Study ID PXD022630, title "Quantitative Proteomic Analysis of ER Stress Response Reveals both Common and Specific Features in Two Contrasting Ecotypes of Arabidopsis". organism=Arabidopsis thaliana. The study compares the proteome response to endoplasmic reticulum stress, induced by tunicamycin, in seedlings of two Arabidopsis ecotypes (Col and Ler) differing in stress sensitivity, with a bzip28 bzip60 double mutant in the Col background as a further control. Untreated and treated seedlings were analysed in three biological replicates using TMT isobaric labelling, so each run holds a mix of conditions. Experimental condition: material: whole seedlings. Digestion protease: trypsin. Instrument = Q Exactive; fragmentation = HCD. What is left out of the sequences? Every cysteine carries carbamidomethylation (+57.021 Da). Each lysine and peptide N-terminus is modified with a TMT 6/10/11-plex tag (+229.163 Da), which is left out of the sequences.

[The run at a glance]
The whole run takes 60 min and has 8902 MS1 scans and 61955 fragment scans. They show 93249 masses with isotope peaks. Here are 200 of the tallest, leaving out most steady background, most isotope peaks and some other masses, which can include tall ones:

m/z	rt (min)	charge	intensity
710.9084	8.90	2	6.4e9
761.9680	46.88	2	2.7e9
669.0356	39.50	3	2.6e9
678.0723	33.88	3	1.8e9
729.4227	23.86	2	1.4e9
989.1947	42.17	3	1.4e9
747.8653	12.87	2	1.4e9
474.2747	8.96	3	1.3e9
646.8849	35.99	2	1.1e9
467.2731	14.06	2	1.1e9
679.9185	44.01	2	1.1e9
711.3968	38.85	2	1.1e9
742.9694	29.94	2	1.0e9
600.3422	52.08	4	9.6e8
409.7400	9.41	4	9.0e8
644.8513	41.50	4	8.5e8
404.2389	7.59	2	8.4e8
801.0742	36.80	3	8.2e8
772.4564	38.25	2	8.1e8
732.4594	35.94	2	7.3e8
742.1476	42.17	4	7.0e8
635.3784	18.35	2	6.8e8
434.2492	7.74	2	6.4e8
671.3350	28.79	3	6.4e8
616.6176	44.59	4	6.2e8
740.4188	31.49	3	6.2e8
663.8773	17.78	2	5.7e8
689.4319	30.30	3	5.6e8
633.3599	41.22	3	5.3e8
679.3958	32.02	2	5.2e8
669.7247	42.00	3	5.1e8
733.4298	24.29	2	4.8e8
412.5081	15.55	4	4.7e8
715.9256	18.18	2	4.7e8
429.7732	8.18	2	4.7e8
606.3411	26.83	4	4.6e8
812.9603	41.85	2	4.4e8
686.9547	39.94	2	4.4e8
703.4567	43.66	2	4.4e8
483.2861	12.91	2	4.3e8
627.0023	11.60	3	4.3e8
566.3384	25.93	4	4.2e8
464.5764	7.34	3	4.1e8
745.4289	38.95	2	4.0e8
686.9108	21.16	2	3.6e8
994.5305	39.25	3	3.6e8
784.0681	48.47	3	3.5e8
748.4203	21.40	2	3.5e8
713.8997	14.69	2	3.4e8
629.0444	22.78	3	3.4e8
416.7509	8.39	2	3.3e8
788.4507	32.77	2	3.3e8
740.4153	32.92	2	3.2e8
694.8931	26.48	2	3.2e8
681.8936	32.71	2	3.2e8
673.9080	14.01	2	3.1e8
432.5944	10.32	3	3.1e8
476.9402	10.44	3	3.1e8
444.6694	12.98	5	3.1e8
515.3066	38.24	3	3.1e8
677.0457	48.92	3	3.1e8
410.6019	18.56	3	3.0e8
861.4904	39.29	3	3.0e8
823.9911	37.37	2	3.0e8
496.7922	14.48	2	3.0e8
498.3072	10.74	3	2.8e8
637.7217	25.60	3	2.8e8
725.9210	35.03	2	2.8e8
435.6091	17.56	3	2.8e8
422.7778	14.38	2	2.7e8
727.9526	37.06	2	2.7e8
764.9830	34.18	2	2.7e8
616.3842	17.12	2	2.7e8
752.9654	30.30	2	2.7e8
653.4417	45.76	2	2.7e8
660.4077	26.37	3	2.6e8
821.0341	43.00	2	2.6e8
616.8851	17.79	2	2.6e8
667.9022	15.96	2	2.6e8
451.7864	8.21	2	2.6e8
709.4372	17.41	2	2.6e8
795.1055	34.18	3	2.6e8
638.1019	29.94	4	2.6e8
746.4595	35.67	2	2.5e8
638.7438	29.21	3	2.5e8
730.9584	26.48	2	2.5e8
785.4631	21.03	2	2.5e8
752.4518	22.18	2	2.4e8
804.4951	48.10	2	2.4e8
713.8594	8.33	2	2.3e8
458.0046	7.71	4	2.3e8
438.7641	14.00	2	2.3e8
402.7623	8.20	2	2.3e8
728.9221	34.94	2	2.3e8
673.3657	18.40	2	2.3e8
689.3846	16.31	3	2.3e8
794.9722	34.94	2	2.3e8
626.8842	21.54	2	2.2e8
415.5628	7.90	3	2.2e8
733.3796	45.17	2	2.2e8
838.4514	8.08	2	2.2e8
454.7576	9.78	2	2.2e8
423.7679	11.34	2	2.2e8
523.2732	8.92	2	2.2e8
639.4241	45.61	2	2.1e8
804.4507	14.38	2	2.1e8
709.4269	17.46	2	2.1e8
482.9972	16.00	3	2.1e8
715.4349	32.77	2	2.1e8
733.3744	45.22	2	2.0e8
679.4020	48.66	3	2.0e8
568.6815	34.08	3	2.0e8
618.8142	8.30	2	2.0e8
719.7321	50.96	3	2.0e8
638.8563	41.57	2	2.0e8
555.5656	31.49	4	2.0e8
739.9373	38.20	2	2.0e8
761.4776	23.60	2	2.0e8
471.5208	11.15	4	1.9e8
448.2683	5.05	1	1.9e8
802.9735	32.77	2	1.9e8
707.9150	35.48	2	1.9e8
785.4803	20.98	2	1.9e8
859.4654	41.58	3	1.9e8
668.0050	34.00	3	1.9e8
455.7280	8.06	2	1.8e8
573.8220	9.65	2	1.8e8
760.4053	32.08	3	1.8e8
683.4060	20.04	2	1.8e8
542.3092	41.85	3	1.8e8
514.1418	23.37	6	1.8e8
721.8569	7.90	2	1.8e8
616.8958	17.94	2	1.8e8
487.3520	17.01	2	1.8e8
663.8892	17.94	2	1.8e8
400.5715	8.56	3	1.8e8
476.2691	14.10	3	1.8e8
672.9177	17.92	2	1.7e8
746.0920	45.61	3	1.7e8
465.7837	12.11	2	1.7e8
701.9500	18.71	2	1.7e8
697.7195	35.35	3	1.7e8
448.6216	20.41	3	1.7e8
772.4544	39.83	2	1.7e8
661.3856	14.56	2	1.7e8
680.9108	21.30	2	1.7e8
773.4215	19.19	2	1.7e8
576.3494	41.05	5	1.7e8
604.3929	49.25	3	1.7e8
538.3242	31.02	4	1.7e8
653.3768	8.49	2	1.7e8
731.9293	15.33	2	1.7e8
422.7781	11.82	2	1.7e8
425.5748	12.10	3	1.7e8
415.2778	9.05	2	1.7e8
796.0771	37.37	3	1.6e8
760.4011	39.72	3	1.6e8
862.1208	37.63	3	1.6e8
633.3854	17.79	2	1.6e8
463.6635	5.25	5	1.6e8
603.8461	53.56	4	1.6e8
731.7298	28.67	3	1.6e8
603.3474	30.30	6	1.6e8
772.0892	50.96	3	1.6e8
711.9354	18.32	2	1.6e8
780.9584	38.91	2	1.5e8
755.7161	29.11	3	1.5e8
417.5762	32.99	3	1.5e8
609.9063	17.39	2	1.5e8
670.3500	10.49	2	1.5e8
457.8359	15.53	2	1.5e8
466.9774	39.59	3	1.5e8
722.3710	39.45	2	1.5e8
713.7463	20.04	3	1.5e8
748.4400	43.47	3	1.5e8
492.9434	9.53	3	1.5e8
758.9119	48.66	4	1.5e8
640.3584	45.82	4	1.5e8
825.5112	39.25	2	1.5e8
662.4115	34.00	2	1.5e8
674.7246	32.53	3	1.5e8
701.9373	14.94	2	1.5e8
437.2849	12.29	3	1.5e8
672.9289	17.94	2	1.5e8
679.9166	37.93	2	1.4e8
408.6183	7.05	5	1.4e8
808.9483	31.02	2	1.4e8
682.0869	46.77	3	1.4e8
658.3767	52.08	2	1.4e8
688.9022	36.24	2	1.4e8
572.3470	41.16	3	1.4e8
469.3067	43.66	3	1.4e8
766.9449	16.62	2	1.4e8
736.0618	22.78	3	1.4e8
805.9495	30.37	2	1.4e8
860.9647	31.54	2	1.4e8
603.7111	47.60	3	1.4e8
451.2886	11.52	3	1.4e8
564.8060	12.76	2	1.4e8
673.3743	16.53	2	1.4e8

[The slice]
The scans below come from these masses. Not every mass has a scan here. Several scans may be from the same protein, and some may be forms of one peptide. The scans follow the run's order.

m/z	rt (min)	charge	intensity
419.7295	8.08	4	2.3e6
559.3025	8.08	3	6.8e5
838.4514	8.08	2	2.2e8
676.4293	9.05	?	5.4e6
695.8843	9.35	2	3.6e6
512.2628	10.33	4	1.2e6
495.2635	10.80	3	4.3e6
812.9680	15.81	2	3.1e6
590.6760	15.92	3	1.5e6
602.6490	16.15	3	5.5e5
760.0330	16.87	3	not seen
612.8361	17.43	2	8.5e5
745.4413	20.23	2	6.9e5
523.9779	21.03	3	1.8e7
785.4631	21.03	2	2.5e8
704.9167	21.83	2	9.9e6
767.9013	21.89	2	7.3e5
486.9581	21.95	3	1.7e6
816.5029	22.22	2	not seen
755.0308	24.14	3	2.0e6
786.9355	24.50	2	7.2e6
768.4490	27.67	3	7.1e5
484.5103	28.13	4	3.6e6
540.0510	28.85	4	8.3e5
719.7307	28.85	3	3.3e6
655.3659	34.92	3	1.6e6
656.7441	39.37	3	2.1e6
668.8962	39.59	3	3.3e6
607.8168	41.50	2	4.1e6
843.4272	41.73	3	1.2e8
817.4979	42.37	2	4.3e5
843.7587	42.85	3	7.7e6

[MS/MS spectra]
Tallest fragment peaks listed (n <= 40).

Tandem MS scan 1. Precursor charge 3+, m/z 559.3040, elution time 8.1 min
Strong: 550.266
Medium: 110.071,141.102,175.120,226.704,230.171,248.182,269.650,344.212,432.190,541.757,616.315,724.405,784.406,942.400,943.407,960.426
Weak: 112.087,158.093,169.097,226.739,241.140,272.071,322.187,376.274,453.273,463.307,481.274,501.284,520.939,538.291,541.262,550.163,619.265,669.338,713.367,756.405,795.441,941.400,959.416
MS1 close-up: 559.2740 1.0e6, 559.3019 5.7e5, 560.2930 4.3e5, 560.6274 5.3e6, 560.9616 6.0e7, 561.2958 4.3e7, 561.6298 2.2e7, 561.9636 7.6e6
Top candidate: AAEDPAPASSSSK
Assignment confidence: firm
Also possible: n/a
Ions assigned: 616.315: b4, 230.171: cleaved tag, 784.406: b6, 724.405: y5, 713.367: b5, 756.405: a6, 795.441: y6, 501.284: b3, 376.274: y1, 463.307: y2

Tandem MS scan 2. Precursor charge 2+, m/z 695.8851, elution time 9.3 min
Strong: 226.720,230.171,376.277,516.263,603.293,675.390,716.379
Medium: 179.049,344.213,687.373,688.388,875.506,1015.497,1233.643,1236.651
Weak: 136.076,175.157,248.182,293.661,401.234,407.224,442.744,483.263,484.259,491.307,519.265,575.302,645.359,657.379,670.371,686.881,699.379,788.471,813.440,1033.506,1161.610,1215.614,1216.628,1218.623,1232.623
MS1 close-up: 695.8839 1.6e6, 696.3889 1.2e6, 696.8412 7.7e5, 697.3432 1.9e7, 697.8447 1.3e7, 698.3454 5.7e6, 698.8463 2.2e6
Top candidate: NGDSIPSDK
Assignment confidence: good
Also possible: n/a
Ions assigned: 675.390: y4, 230.171: cleaved tag, 376.277: y1, 516.263: b3, 603.293: b4, 716.379: b5, 688.388: a5, 687.373: p-NH3^2, 875.506: y6, 1015.497: b8, 344.213: b1, 686.881: p-H2O^2, 813.440: b6, 788.471: y5, 401.234: b2, 491.307: y2, 575.302: a4, 657.379: y4-H2O

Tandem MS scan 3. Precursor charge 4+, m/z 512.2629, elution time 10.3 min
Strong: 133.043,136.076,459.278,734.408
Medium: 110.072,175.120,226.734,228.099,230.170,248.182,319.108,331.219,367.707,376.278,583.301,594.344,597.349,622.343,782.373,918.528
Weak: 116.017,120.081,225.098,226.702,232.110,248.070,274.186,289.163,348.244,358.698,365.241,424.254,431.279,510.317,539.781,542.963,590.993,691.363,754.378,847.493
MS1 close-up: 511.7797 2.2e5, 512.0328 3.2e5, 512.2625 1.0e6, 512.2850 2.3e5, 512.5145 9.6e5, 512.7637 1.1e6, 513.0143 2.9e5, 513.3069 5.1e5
Top candidate: TQYCVSCAIHSHVVR
Assignment confidence: firm
Also possible: n/a
Ions assigned: 136.076: immonium Y, 459.278: b2, 133.043: immonium C(cam), 734.408: y6, 110.072: immonium H, 597.349: y5, 622.343: b3, 175.120: y1, 230.170: cleaved tag, 583.301: y10^2, 594.344: a3, 331.219: b1, 319.108: internal-SCA, 367.707: y6^2, 782.373: b4, 918.528: y8, 847.493: y7, 510.317: y4, 248.070: internal-SC, 358.698: y6-H2O^2, 424.254: y7^2, 539.781: y9^2, 754.378: a4, 225.098: internal-HS, 431.279: a2, 274.186: y2

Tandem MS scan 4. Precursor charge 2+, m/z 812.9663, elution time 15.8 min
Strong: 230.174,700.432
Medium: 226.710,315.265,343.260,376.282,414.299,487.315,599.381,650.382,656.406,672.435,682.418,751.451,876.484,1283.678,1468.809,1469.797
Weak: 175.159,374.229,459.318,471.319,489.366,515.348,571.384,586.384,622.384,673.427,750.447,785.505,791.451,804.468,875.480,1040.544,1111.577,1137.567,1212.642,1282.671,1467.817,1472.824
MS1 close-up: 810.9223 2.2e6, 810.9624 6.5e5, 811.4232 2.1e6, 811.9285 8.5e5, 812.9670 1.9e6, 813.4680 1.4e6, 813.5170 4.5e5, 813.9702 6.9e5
Top candidate: IATASSDCTIK
Assignment confidence: firm
Also possible: n/a
Ions assigned: 230.174: cleaved tag, 343.260: b1, 315.265: a1, 376.282: y1, 414.299: b2, 750.447: y4, 515.348: b3, 875.480: b7, 586.384: b4, 489.366: y2, 1282.671: y10

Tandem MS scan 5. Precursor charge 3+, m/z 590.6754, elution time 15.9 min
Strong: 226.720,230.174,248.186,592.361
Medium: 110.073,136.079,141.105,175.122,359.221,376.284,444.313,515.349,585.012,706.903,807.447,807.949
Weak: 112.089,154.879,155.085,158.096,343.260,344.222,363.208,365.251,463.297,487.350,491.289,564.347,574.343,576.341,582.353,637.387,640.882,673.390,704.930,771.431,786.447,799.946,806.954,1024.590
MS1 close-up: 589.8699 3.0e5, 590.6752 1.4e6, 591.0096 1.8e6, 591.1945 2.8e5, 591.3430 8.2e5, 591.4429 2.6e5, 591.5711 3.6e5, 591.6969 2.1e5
Top candidate: no confident match

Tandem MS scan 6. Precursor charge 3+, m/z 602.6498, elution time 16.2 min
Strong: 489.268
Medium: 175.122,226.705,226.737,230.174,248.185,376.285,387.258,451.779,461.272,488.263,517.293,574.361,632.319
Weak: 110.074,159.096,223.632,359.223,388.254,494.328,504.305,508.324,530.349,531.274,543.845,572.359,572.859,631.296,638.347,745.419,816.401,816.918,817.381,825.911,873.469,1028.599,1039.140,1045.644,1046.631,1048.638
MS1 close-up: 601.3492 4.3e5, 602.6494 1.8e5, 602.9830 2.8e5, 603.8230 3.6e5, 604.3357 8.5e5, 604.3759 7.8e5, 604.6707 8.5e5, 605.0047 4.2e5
Top candidate: GEDTLQVWSDRDR
Assignment confidence: good
Also possible: n/a
Ions assigned: 230.174: cleaved tag, 175.122: y1, 632.319: b4, 223.632: y3^2, 745.419: b5, 873.469: b6, 531.274: b3, 817.381: y6-NH3, 816.401: b12^2, 388.254: a2, 159.096: immonium W, 631.296: y5-NH3, 638.347: y10^2

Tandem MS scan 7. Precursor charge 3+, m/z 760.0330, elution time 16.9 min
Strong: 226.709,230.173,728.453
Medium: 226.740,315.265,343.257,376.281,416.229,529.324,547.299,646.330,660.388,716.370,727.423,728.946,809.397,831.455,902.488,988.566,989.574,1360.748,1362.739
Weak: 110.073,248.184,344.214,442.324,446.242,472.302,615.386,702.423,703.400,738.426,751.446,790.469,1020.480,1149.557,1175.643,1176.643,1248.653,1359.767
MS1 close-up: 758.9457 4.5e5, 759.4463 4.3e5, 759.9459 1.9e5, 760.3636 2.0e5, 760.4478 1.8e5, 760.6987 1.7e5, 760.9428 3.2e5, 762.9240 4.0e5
Top candidate: DTTLNGAVEQM(+15.99)YTEM(+15.99)ASR
Assignment confidence: good
Also possible: n/a
Ions assigned: 230.173: cleaved tag, 831.455: b6, 902.488: b7, 416.229: y4-CH4SO, 547.299: b3, 809.397: y7-CH4SO, 660.388: b4, 646.330: y6-CH4SO, 446.242: b2

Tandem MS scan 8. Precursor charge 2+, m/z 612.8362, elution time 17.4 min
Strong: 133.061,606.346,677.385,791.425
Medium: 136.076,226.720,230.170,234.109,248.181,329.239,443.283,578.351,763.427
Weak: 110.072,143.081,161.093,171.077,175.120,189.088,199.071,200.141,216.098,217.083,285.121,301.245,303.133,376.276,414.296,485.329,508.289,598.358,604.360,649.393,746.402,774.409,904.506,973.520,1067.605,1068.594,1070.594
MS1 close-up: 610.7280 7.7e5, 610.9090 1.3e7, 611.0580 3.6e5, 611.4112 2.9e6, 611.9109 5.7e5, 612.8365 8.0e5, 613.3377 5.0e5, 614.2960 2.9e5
Top candidate: VNYANISTN
Assignment confidence: firm
Also possible: n/a
Ions assigned: 791.425: b5, 606.346: b3, 677.385: b4, 133.061: y1, 230.170: cleaved tag, 443.283: b2, 136.076: immonium Y, 234.109: y2, 578.351: a3, 329.239: b1, 763.427: a5, 217.083: y2-NH3, 301.245: a1, 649.393: a4, 171.077: internal-ST-H2O, 216.098: y2-H2O, 904.506: b6, 161.093: internal-ST-CO, 189.088: internal-ST, 303.133: y3-H2O

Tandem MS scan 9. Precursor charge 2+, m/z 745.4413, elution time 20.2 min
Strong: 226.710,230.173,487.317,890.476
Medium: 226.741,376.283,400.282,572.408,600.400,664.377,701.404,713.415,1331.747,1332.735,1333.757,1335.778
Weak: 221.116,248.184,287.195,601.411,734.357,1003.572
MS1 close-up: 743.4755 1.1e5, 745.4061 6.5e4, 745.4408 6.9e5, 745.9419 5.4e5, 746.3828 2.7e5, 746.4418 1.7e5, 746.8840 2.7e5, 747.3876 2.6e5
Top candidate: GLSIPECQK
Assignment confidence: firm
Also possible: n/a
Ions assigned: 890.476: y5, 230.173: cleaved tag, 487.317: b3, 600.400: b4, 572.408: a4, 376.283: y1, 664.377: y3, 400.282: b2, 287.195: b1, 601.411: b4+i, 1003.572: y6

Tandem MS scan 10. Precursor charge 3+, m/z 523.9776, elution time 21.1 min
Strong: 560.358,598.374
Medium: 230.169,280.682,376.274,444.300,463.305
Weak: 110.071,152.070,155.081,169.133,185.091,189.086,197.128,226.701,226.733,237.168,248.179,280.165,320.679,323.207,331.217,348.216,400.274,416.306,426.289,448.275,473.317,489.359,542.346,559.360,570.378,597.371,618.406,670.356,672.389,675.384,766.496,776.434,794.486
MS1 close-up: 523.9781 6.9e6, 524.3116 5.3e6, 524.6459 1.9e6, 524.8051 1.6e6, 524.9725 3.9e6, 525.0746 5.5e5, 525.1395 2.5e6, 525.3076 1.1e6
Top candidate: TGSLSEGVSFK
Assignment confidence: good
Also possible: n/a
Ions assigned: 376.274: y1, 230.169: cleaved tag, 331.217: b1, 675.384: b5

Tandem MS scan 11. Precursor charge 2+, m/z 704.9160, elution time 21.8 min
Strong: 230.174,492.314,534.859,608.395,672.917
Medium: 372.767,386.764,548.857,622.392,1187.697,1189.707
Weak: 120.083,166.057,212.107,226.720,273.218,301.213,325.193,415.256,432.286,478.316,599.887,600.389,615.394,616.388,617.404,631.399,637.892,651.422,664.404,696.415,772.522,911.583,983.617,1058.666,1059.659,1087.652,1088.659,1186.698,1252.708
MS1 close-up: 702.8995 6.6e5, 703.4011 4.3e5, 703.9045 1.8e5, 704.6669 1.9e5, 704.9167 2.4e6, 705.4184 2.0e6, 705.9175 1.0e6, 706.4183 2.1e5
Top candidate: ANKPNLFM(+15.99)
Assignment confidence: good
Also possible: n/a
Ions assigned: 672.917: p-CH4SO^2, 492.314: b5^2, 230.174: cleaved tag, 548.857: b6^2, 622.392: b7^2, 301.213: b1, 415.256: b2, 166.057: y1, 772.522: b3, 273.218: a1, 120.083: immonium F, 325.193: internal-PNL, 983.617: b5

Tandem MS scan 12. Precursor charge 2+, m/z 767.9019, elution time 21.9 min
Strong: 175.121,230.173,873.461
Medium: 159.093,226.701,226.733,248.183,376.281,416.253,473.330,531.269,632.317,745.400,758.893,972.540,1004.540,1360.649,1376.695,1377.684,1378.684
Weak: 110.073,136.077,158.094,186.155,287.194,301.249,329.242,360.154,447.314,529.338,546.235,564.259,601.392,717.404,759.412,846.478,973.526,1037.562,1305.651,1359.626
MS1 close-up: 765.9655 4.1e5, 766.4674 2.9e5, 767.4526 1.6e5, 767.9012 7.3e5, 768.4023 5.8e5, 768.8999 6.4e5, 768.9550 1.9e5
Compared with scan 6, this peptide measures about 271.14 Da lighter. The peaks in common include scan 6's b3, b4, b6 and y1.
Top candidate: GEDTLQVWSDR
Assignment confidence: good
Also possible: n/a
Ions assigned: 230.173: cleaved tag, 175.121: y1, 873.461: b6, 531.269: b3, 1004.540: y8, 632.317: b4, 972.540: b7, 159.093: immonium W, 1360.649: b10, 745.400: b5, 758.893: p-H2O^2, 546.235: y4-NH3, 158.094: y1-NH3, 717.404: a5, 360.154: y3-NH3, 287.194: b1

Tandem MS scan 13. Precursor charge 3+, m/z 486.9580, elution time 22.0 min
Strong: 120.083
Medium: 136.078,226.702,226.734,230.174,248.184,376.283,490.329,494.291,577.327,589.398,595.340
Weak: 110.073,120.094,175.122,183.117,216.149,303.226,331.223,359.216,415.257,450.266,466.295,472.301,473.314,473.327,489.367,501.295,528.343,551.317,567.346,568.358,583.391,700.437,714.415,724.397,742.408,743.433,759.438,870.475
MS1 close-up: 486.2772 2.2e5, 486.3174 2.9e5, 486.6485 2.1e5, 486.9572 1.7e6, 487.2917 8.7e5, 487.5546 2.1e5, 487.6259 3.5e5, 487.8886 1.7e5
Top candidate: TYTFQVNK
Assignment confidence: firm
Also possible: n/a
Ions assigned: 120.083: immonium F, 595.340: b3, 230.174: cleaved tag, 490.329: y2, 376.283: y1, 589.398: y3, 577.327: b3-H2O, 494.291: b2, 136.078: immonium Y, 331.223: b1, 742.408: b4, 567.346: a3, 700.437: y4-NH3, 714.415: a4, 870.475: b5, 466.295: a2, 568.358: a3+i, 724.397: b4-H2O, 303.226: a1

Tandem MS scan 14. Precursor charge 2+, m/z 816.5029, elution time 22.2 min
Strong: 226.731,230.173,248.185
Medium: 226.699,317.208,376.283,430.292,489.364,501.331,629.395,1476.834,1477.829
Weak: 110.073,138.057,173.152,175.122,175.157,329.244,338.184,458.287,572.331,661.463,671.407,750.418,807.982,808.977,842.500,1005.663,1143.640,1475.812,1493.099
Top candidate: SIAQVNETALK
Assignment confidence: firm
Also possible: n/a
Ions assigned: 230.173: cleaved tag, 376.283: y1, 629.395: b4, 501.331: b3, 317.208: b1, 430.292: b2, 489.364: y2, 661.463: y4, 1143.640: b9, 807.982: p-NH3^2, 842.500: b6

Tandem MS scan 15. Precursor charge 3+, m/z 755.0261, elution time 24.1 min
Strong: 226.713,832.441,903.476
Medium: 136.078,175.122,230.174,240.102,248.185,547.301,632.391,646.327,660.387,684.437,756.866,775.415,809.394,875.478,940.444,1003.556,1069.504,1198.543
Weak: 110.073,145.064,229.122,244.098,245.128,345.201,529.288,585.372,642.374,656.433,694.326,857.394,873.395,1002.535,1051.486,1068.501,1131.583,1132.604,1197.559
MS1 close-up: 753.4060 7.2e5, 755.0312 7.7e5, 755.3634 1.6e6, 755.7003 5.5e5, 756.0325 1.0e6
Top candidate: DTTLN(+0.98)GAVEQM(+15.99)YTEMASR
Assignment confidence: good
Also possible: n/a
Ions assigned: 903.476: b7, 832.441: b6, 547.301: b3, 775.415: b5, 660.387: b4, 230.174: cleaved tag, 175.122: y1, 136.078: immonium Y, 875.478: a7, 940.444: y8-CH4SO, 632.391: a4, 1002.535: b8, 694.326: y6, 1132.604: b9+i, 857.394: y7, 529.288: b3-H2O, 1131.583: b9, 229.122: internal-LN(+0.98), 642.374: b4-H2O, 1068.501: y9-CH4SO, 245.128: y2-NH3, 345.201: b1, 244.098: internal-N(+0.98)GA

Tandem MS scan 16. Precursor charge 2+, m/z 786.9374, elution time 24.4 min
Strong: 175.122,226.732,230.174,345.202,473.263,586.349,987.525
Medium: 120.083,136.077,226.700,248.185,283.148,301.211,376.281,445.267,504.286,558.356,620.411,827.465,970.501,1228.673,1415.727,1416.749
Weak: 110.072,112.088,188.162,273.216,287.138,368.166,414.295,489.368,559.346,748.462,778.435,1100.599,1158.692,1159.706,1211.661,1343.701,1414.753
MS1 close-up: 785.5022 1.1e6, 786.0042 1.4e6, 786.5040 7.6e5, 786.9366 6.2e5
Top candidate: DQIPSGIESLER
Assignment confidence: firm
Also possible: n/a
Ions assigned: 473.263: b2, 987.525: y9, 230.174: cleaved tag, 586.349: b3, 175.122: y1, 345.202: b1, 558.356: a3, 827.465: b6, 445.267: a2, 1228.673: y11, 504.286: y4, 970.501: y9-NH3, 287.138: y2-NH3, 112.088: immonium R-NH3

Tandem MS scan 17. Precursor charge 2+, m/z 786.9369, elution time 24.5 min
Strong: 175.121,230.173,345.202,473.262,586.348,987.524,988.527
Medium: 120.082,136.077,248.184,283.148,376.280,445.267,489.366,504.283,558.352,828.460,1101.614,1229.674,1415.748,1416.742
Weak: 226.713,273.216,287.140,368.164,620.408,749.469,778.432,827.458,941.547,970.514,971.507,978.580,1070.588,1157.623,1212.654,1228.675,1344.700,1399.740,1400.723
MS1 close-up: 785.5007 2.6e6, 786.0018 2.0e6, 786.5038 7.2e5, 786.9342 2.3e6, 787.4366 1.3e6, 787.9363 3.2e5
Same precursor as scan 16 and at about the same time. Shared peaks include that scan's b1, b2, b3, b6, y1, y4, y9 and y11.
Top candidate: DQIPSGIESLER
Assignment confidence: firm
Also possible: n/a
Ions assigned: 473.262: b2, 175.121: y1, 230.173: cleaved tag, 586.348: b3, 345.202: b1, 987.524: y9, 558.352: a3, 504.283: y4, 445.267: a2, 827.458: b6, 1228.675: y11, 287.140: y2-NH3

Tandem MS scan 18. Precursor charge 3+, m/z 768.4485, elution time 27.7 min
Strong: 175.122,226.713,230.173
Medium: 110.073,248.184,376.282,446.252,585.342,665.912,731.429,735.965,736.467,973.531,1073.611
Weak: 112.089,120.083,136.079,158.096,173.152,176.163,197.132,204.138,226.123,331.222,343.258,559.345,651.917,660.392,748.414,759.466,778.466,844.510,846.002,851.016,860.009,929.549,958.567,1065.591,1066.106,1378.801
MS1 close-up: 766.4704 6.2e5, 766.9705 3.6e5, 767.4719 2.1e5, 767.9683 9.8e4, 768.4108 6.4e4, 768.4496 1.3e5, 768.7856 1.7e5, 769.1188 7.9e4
Top candidate: TDITALEKPQYPVVDR
Assignment confidence: firm
Also possible: n/a
Ions assigned: 230.173: cleaved tag, 175.122: y1, 973.531: b7, 665.912: b8^2, 446.252: b2, 731.429: b5, 585.342: y5, 136.079: immonium Y, 860.009: b11^2, 778.466: b10^2, 844.510: b6, 660.392: b4, 158.096: y1-NH3, 226.123: internal-PQ, 748.414: y6, 929.549: y14^2, 559.345: b3, 112.089: immonium R-NH3, 851.016: b11-H2O^2, 331.222: b1, 197.132: internal-PV

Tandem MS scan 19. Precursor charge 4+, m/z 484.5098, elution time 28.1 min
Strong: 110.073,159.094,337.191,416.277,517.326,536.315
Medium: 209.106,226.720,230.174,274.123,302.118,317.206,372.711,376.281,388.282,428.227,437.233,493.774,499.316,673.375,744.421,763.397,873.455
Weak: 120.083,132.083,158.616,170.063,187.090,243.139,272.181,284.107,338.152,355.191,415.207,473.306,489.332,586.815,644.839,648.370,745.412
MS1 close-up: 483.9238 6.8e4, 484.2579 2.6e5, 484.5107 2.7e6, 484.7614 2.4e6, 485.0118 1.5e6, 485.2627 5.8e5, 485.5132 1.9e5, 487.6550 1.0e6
Top candidate: SVTMDWLEAHCK
Assignment confidence: firm
Also possible: n/a
Ions assigned: 536.315: y2, 159.094: immonium W, 517.326: b3, 416.277: b2, 337.191: y3^2, 110.073: immonium H, 763.397: b5, 376.281: y1, 493.774: y6^2, 673.375: y3, 230.174: cleaved tag, 499.316: b3-H2O, 372.711: y4^2, 317.206: b1, 428.227: y5-H2O^2, 274.123: internal-DW-CO, 388.282: a2, 302.118: internal-DW, 437.233: y5^2, 744.421: y4, 873.455: y5, 209.106: internal-AH, 745.412: y4+i, 489.332: a3, 648.370: b4, 586.815: y7^2, 243.139: internal-LE, 415.207: internal-DWL, 338.152: internal-EAH

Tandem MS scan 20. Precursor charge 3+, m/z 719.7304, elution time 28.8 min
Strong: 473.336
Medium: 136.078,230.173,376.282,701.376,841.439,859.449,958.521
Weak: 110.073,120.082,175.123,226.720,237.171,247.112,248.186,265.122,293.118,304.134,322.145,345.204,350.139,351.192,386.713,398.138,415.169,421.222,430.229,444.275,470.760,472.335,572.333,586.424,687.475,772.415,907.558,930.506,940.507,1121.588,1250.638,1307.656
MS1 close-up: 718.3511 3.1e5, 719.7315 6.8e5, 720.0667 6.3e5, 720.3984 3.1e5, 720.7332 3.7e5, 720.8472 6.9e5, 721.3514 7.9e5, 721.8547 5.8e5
Top candidate: DVQEASVYEGYTLPK
Assignment confidence: firm
Also possible: n/a
Ions assigned: 473.336: y2, 136.078: immonium Y, 859.449: b6, 841.439: b6-H2O, 958.521: b7, 230.173: cleaved tag, 376.282: y1, 701.376: b4, 772.415: b5, 940.507: b7-H2O, 421.222: internal-ASVY, 572.333: b3, 586.424: y3, 687.475: y4, 293.118: internal-YE, 1121.588: b8, 265.122: internal-YT, 350.139: internal-YEG, 304.134: internal-GYT-H2O, 237.171: y2^2, 907.558: y6, 1307.656: b10, 444.275: b2, 247.112: internal-YT-H2O, 1250.638: b9, 322.145: internal-GYT, 345.204: b1

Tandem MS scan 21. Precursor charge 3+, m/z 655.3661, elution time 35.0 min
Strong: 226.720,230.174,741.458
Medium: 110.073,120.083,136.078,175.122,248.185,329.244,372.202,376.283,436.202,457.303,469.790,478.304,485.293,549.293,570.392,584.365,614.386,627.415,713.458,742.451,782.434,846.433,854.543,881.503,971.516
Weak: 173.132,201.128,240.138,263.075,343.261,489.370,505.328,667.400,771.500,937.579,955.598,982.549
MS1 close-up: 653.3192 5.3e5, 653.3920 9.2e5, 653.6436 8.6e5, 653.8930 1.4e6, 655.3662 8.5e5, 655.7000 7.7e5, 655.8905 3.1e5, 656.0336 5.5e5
Top candidate: VQLGNITVDM(+15.99)VIGGM(+15.99)R
Assignment confidence: firm
Also possible: n/a
Ions assigned: 741.458: b5, 230.174: cleaved tag, 457.303: b2, 742.451: b5+i, 175.122: y1, 627.415: b4, 570.392: b3, 485.293: y5-CH4SO, 372.202: y4-CH4SO, 436.202: y4, 549.293: y5, 584.365: y6-CH4SO, 854.543: b6, 329.244: b1, 846.433: y8-CH4SO, 713.458: a5, 982.549: p^2, 937.579: b7-H2O, 955.598: b7

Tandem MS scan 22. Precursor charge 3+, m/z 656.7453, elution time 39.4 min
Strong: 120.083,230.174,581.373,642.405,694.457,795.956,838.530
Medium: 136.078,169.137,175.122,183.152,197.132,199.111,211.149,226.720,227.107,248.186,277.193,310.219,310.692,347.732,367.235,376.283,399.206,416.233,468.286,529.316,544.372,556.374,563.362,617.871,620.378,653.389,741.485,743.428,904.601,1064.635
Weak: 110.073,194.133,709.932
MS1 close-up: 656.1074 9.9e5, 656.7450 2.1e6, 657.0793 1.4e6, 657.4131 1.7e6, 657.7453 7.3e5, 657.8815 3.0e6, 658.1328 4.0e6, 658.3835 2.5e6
Top candidate: HTLLPLPEPVIIPGSR
Assignment confidence: firm
Also possible: n/a
Ions assigned: 694.457: b4, 838.530: y8, 230.174: cleaved tag, 581.373: b3, 642.405: y6, 197.132: internal-PV, 1064.635: y10, 416.233: y4, 468.286: b2, 169.137: internal-PV-CO, 199.111: internal-PE-CO, 227.107: internal-PE, 183.152: internal-LP-CO, 399.206: y4-NH3, 175.122: y1, 529.316: y5, 367.235: b1, 310.219: internal-PVI, 563.362: b3-H2O, 904.601: b6, 347.732: b4^2, 211.149: internal-LP, 110.073: immonium H

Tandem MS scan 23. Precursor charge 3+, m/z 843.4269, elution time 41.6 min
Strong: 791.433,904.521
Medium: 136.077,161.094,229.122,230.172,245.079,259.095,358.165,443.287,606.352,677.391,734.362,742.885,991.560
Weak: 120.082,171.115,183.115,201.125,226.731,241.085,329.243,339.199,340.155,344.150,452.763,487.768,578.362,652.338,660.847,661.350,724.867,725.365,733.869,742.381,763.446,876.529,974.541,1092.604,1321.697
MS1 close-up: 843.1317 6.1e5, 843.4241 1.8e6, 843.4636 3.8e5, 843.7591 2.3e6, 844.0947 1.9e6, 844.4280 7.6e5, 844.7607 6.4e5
Against scan 8, the neutral mass is about 1303.60 Da heavier. The peaks in common include scan 8's b1, b2, b3, b4, b5 and b6.
Top candidate: VNYANISTNNYALDEVEEVAA
Assignment confidence: good
Also possible: n/a
Ions assigned: 791.433: b5, 904.521: b6, 677.391: b4, 606.352: b3, 136.077: immonium Y, 161.094: y2, 229.122: internal-LD, 230.172: cleaved tag, 443.287: b2, 245.079: internal-DE, 991.560: b7, 259.095: internal-EE, 358.165: internal-LDE, 201.125: internal-IS, 241.085: internal-EE-H2O, 876.529: a6, 329.243: b1, 171.115: internal-VA, 183.115: internal-IS-H2O, 578.362: a3, 344.150: internal-DEV, 763.446: a5, 1092.604: b8, 340.155: internal-LDE-H2O

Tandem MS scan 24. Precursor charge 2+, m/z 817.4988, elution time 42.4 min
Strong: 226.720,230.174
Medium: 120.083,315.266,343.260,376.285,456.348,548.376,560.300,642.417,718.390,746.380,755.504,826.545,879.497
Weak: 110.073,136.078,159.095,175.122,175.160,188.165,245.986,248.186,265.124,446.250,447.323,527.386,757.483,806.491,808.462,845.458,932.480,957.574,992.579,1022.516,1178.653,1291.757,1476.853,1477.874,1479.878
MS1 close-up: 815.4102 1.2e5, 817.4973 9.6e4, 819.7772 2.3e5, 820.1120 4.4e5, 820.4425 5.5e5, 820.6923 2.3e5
Top candidate: LLADLAMETAK
Assignment confidence: firm
Also possible: n/a
Ions assigned: 230.174: cleaved tag, 343.260: b1, 642.417: b4, 376.285: y1, 456.348: b2, 315.266: a1, 879.497: y6, 755.504: b5, 826.545: b6, 548.376: y3, 992.579: y7, 527.386: b3, 808.462: y5, 447.323: y2, 1291.757: y10, 1178.653: y9, 957.574: b7

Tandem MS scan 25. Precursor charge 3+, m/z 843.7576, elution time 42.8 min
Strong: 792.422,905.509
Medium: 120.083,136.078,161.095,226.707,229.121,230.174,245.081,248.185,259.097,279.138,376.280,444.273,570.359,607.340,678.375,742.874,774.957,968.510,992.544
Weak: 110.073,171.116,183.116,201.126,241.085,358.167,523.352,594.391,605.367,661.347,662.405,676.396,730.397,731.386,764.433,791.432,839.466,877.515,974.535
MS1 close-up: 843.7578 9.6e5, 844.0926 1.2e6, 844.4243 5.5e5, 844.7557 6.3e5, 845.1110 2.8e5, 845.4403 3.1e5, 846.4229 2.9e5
Against scan 23, this peptide measures about 0.99 Da heavier. Shared peaks include that scan's y2. Moved by the same mass: scan 23's b2 to 444.273, b3 to 607.340, b4 to 678.375, b5 to 792.422, b6 to 905.509.
Top candidate: VN(+0.98)YANISTNNYALDEVEEVAA
Assignment confidence: good
Also possible: n/a
Ions assigned: 792.422: b5, 905.509: b6, 230.174: cleaved tag, 678.375: b4, 136.078: immonium Y, 607.340: b3, 161.095: y2, 444.273: b2, 245.081: internal-DE, 229.121: internal-LD, 259.097: internal-EE, 992.544: b7, 171.116: internal-VA, 661.347: b4-NH3, 201.126: internal-IS, 764.433: a5, 358.167: internal-LDE, 974.535: b7-H2O, 241.085: internal-EE-H2O, 183.116: internal-IS-H2O, 877.515: a6

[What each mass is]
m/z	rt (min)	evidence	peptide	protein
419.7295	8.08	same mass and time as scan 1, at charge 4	AAEDPAPASSSSK	PSAE1
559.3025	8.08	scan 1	AAEDPAPASSSSK	PSAE1
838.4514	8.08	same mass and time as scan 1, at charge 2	AAEDPAPASSSSK	PSAE1
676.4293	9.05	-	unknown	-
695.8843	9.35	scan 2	NGDSIPSDK	CSY4
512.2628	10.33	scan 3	TQYCVSCAIHSHVVR	RPS26A (or a close relative)
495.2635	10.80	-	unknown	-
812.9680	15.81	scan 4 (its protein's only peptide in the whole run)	IATASSDCTIK	SEC13B (rests on one peptide)
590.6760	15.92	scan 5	unknown	-
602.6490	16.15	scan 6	GEDTLQVWSDRDR	CuAOgamma2
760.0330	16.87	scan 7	DTTLNGAVEQM(+15.99)YTEM(+15.99)ASR	RPL18AB (or a close relative)
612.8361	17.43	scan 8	VNYANISTN	PSAE1 (or a close relative)
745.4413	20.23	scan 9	GLSIPECQK	CSY4
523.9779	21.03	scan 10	TGSLSEGVSFK	-
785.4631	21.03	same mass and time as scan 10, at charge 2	TGSLSEGVSFK	-
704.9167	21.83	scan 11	ANKPNLFM(+15.99)	RPL18AB (or a close relative)
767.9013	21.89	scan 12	GEDTLQVWSDR	CuAOgamma2
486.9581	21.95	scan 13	TYTFQVNK	Ubiquitin-like domain-containing protein (Q9FH07)
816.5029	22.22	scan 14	SIAQVNETALK	NUA
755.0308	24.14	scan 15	DTTLN(+0.98)GAVEQM(+15.99)YTEMASR	RPL18AB (or a close relative)
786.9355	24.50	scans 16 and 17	DQIPSGIESLER	Ubiquitin-like domain-containing protein (Q9FH07)
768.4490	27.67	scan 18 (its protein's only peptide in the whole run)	TDITALEKPQYPVVDR	hypothetical protein (A0A7G2EYR3) (rests on one peptide)
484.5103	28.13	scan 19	SVTMDWLEAHCK	CSY4
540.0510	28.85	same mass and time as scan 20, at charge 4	DVQEASVYEGYTLPK	RPS26A (or a close relative)
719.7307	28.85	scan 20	DVQEASVYEGYTLPK	RPS26A (or a close relative)
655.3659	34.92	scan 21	VQLGNITVDM(+15.99)VIGGM(+15.99)R	CSY4
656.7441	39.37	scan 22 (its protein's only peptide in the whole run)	HTLLPLPEPVIIPGSR	TRE1 (rests on one peptide)
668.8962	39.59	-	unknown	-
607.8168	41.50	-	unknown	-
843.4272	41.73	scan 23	VNYANISTNNYALDEVEEVAA	PSAE1
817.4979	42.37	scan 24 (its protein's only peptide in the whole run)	LLADLAMETAK	At3g10130 (rests on one peptide)
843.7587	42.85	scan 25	VN(+0.98)YANISTNNYALDEVEEVAA	PSAE1

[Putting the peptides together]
- Scans 1, 8, 23 and 25: 3 peptides of Photosystem I reaction center subunit IV A, chloroplastic (PSAE1, Q9S831). These scans cover residues 45-57 and 123-143 of its 143 residues. 1 of the peptides could also come from a close relative.
- Scans 2, 9, 19 and 21: 4 peptides of Citrate synthase 4, mitochondrial (CSY4, P20115). These scans cover residues 66-81, 103-111, 231-239 and 458-469 of its 474 residues.
- Scans 3 and 20: 2 peptides of Small ribosomal subunit protein eS26y (RPS26A, P49206). These scans cover residues 52-66 and 71-85 of its 131 residues. Each could also come from a close relative.
- Scans 6 and 12: 2 peptides of Amine oxidase [copper-containing] gamma 2 (CuAOgamma2, Q9M2B9). These scans cover residues 614-626 of its 687 residues.
- Scans 7, 11 and 15: 2 peptides of Large ribosomal subunit protein eL20y (RPL18AB, P51418). These scans cover residues 98-115 and 171-178 of its 178 residues. Each could also come from a close relative.
- Scans 13, 16 and 17: 2 peptides of Ubiquitin-like domain-containing protein (Q9FH07). These scans cover residues 58-65 and 541-552 of its 902 residues.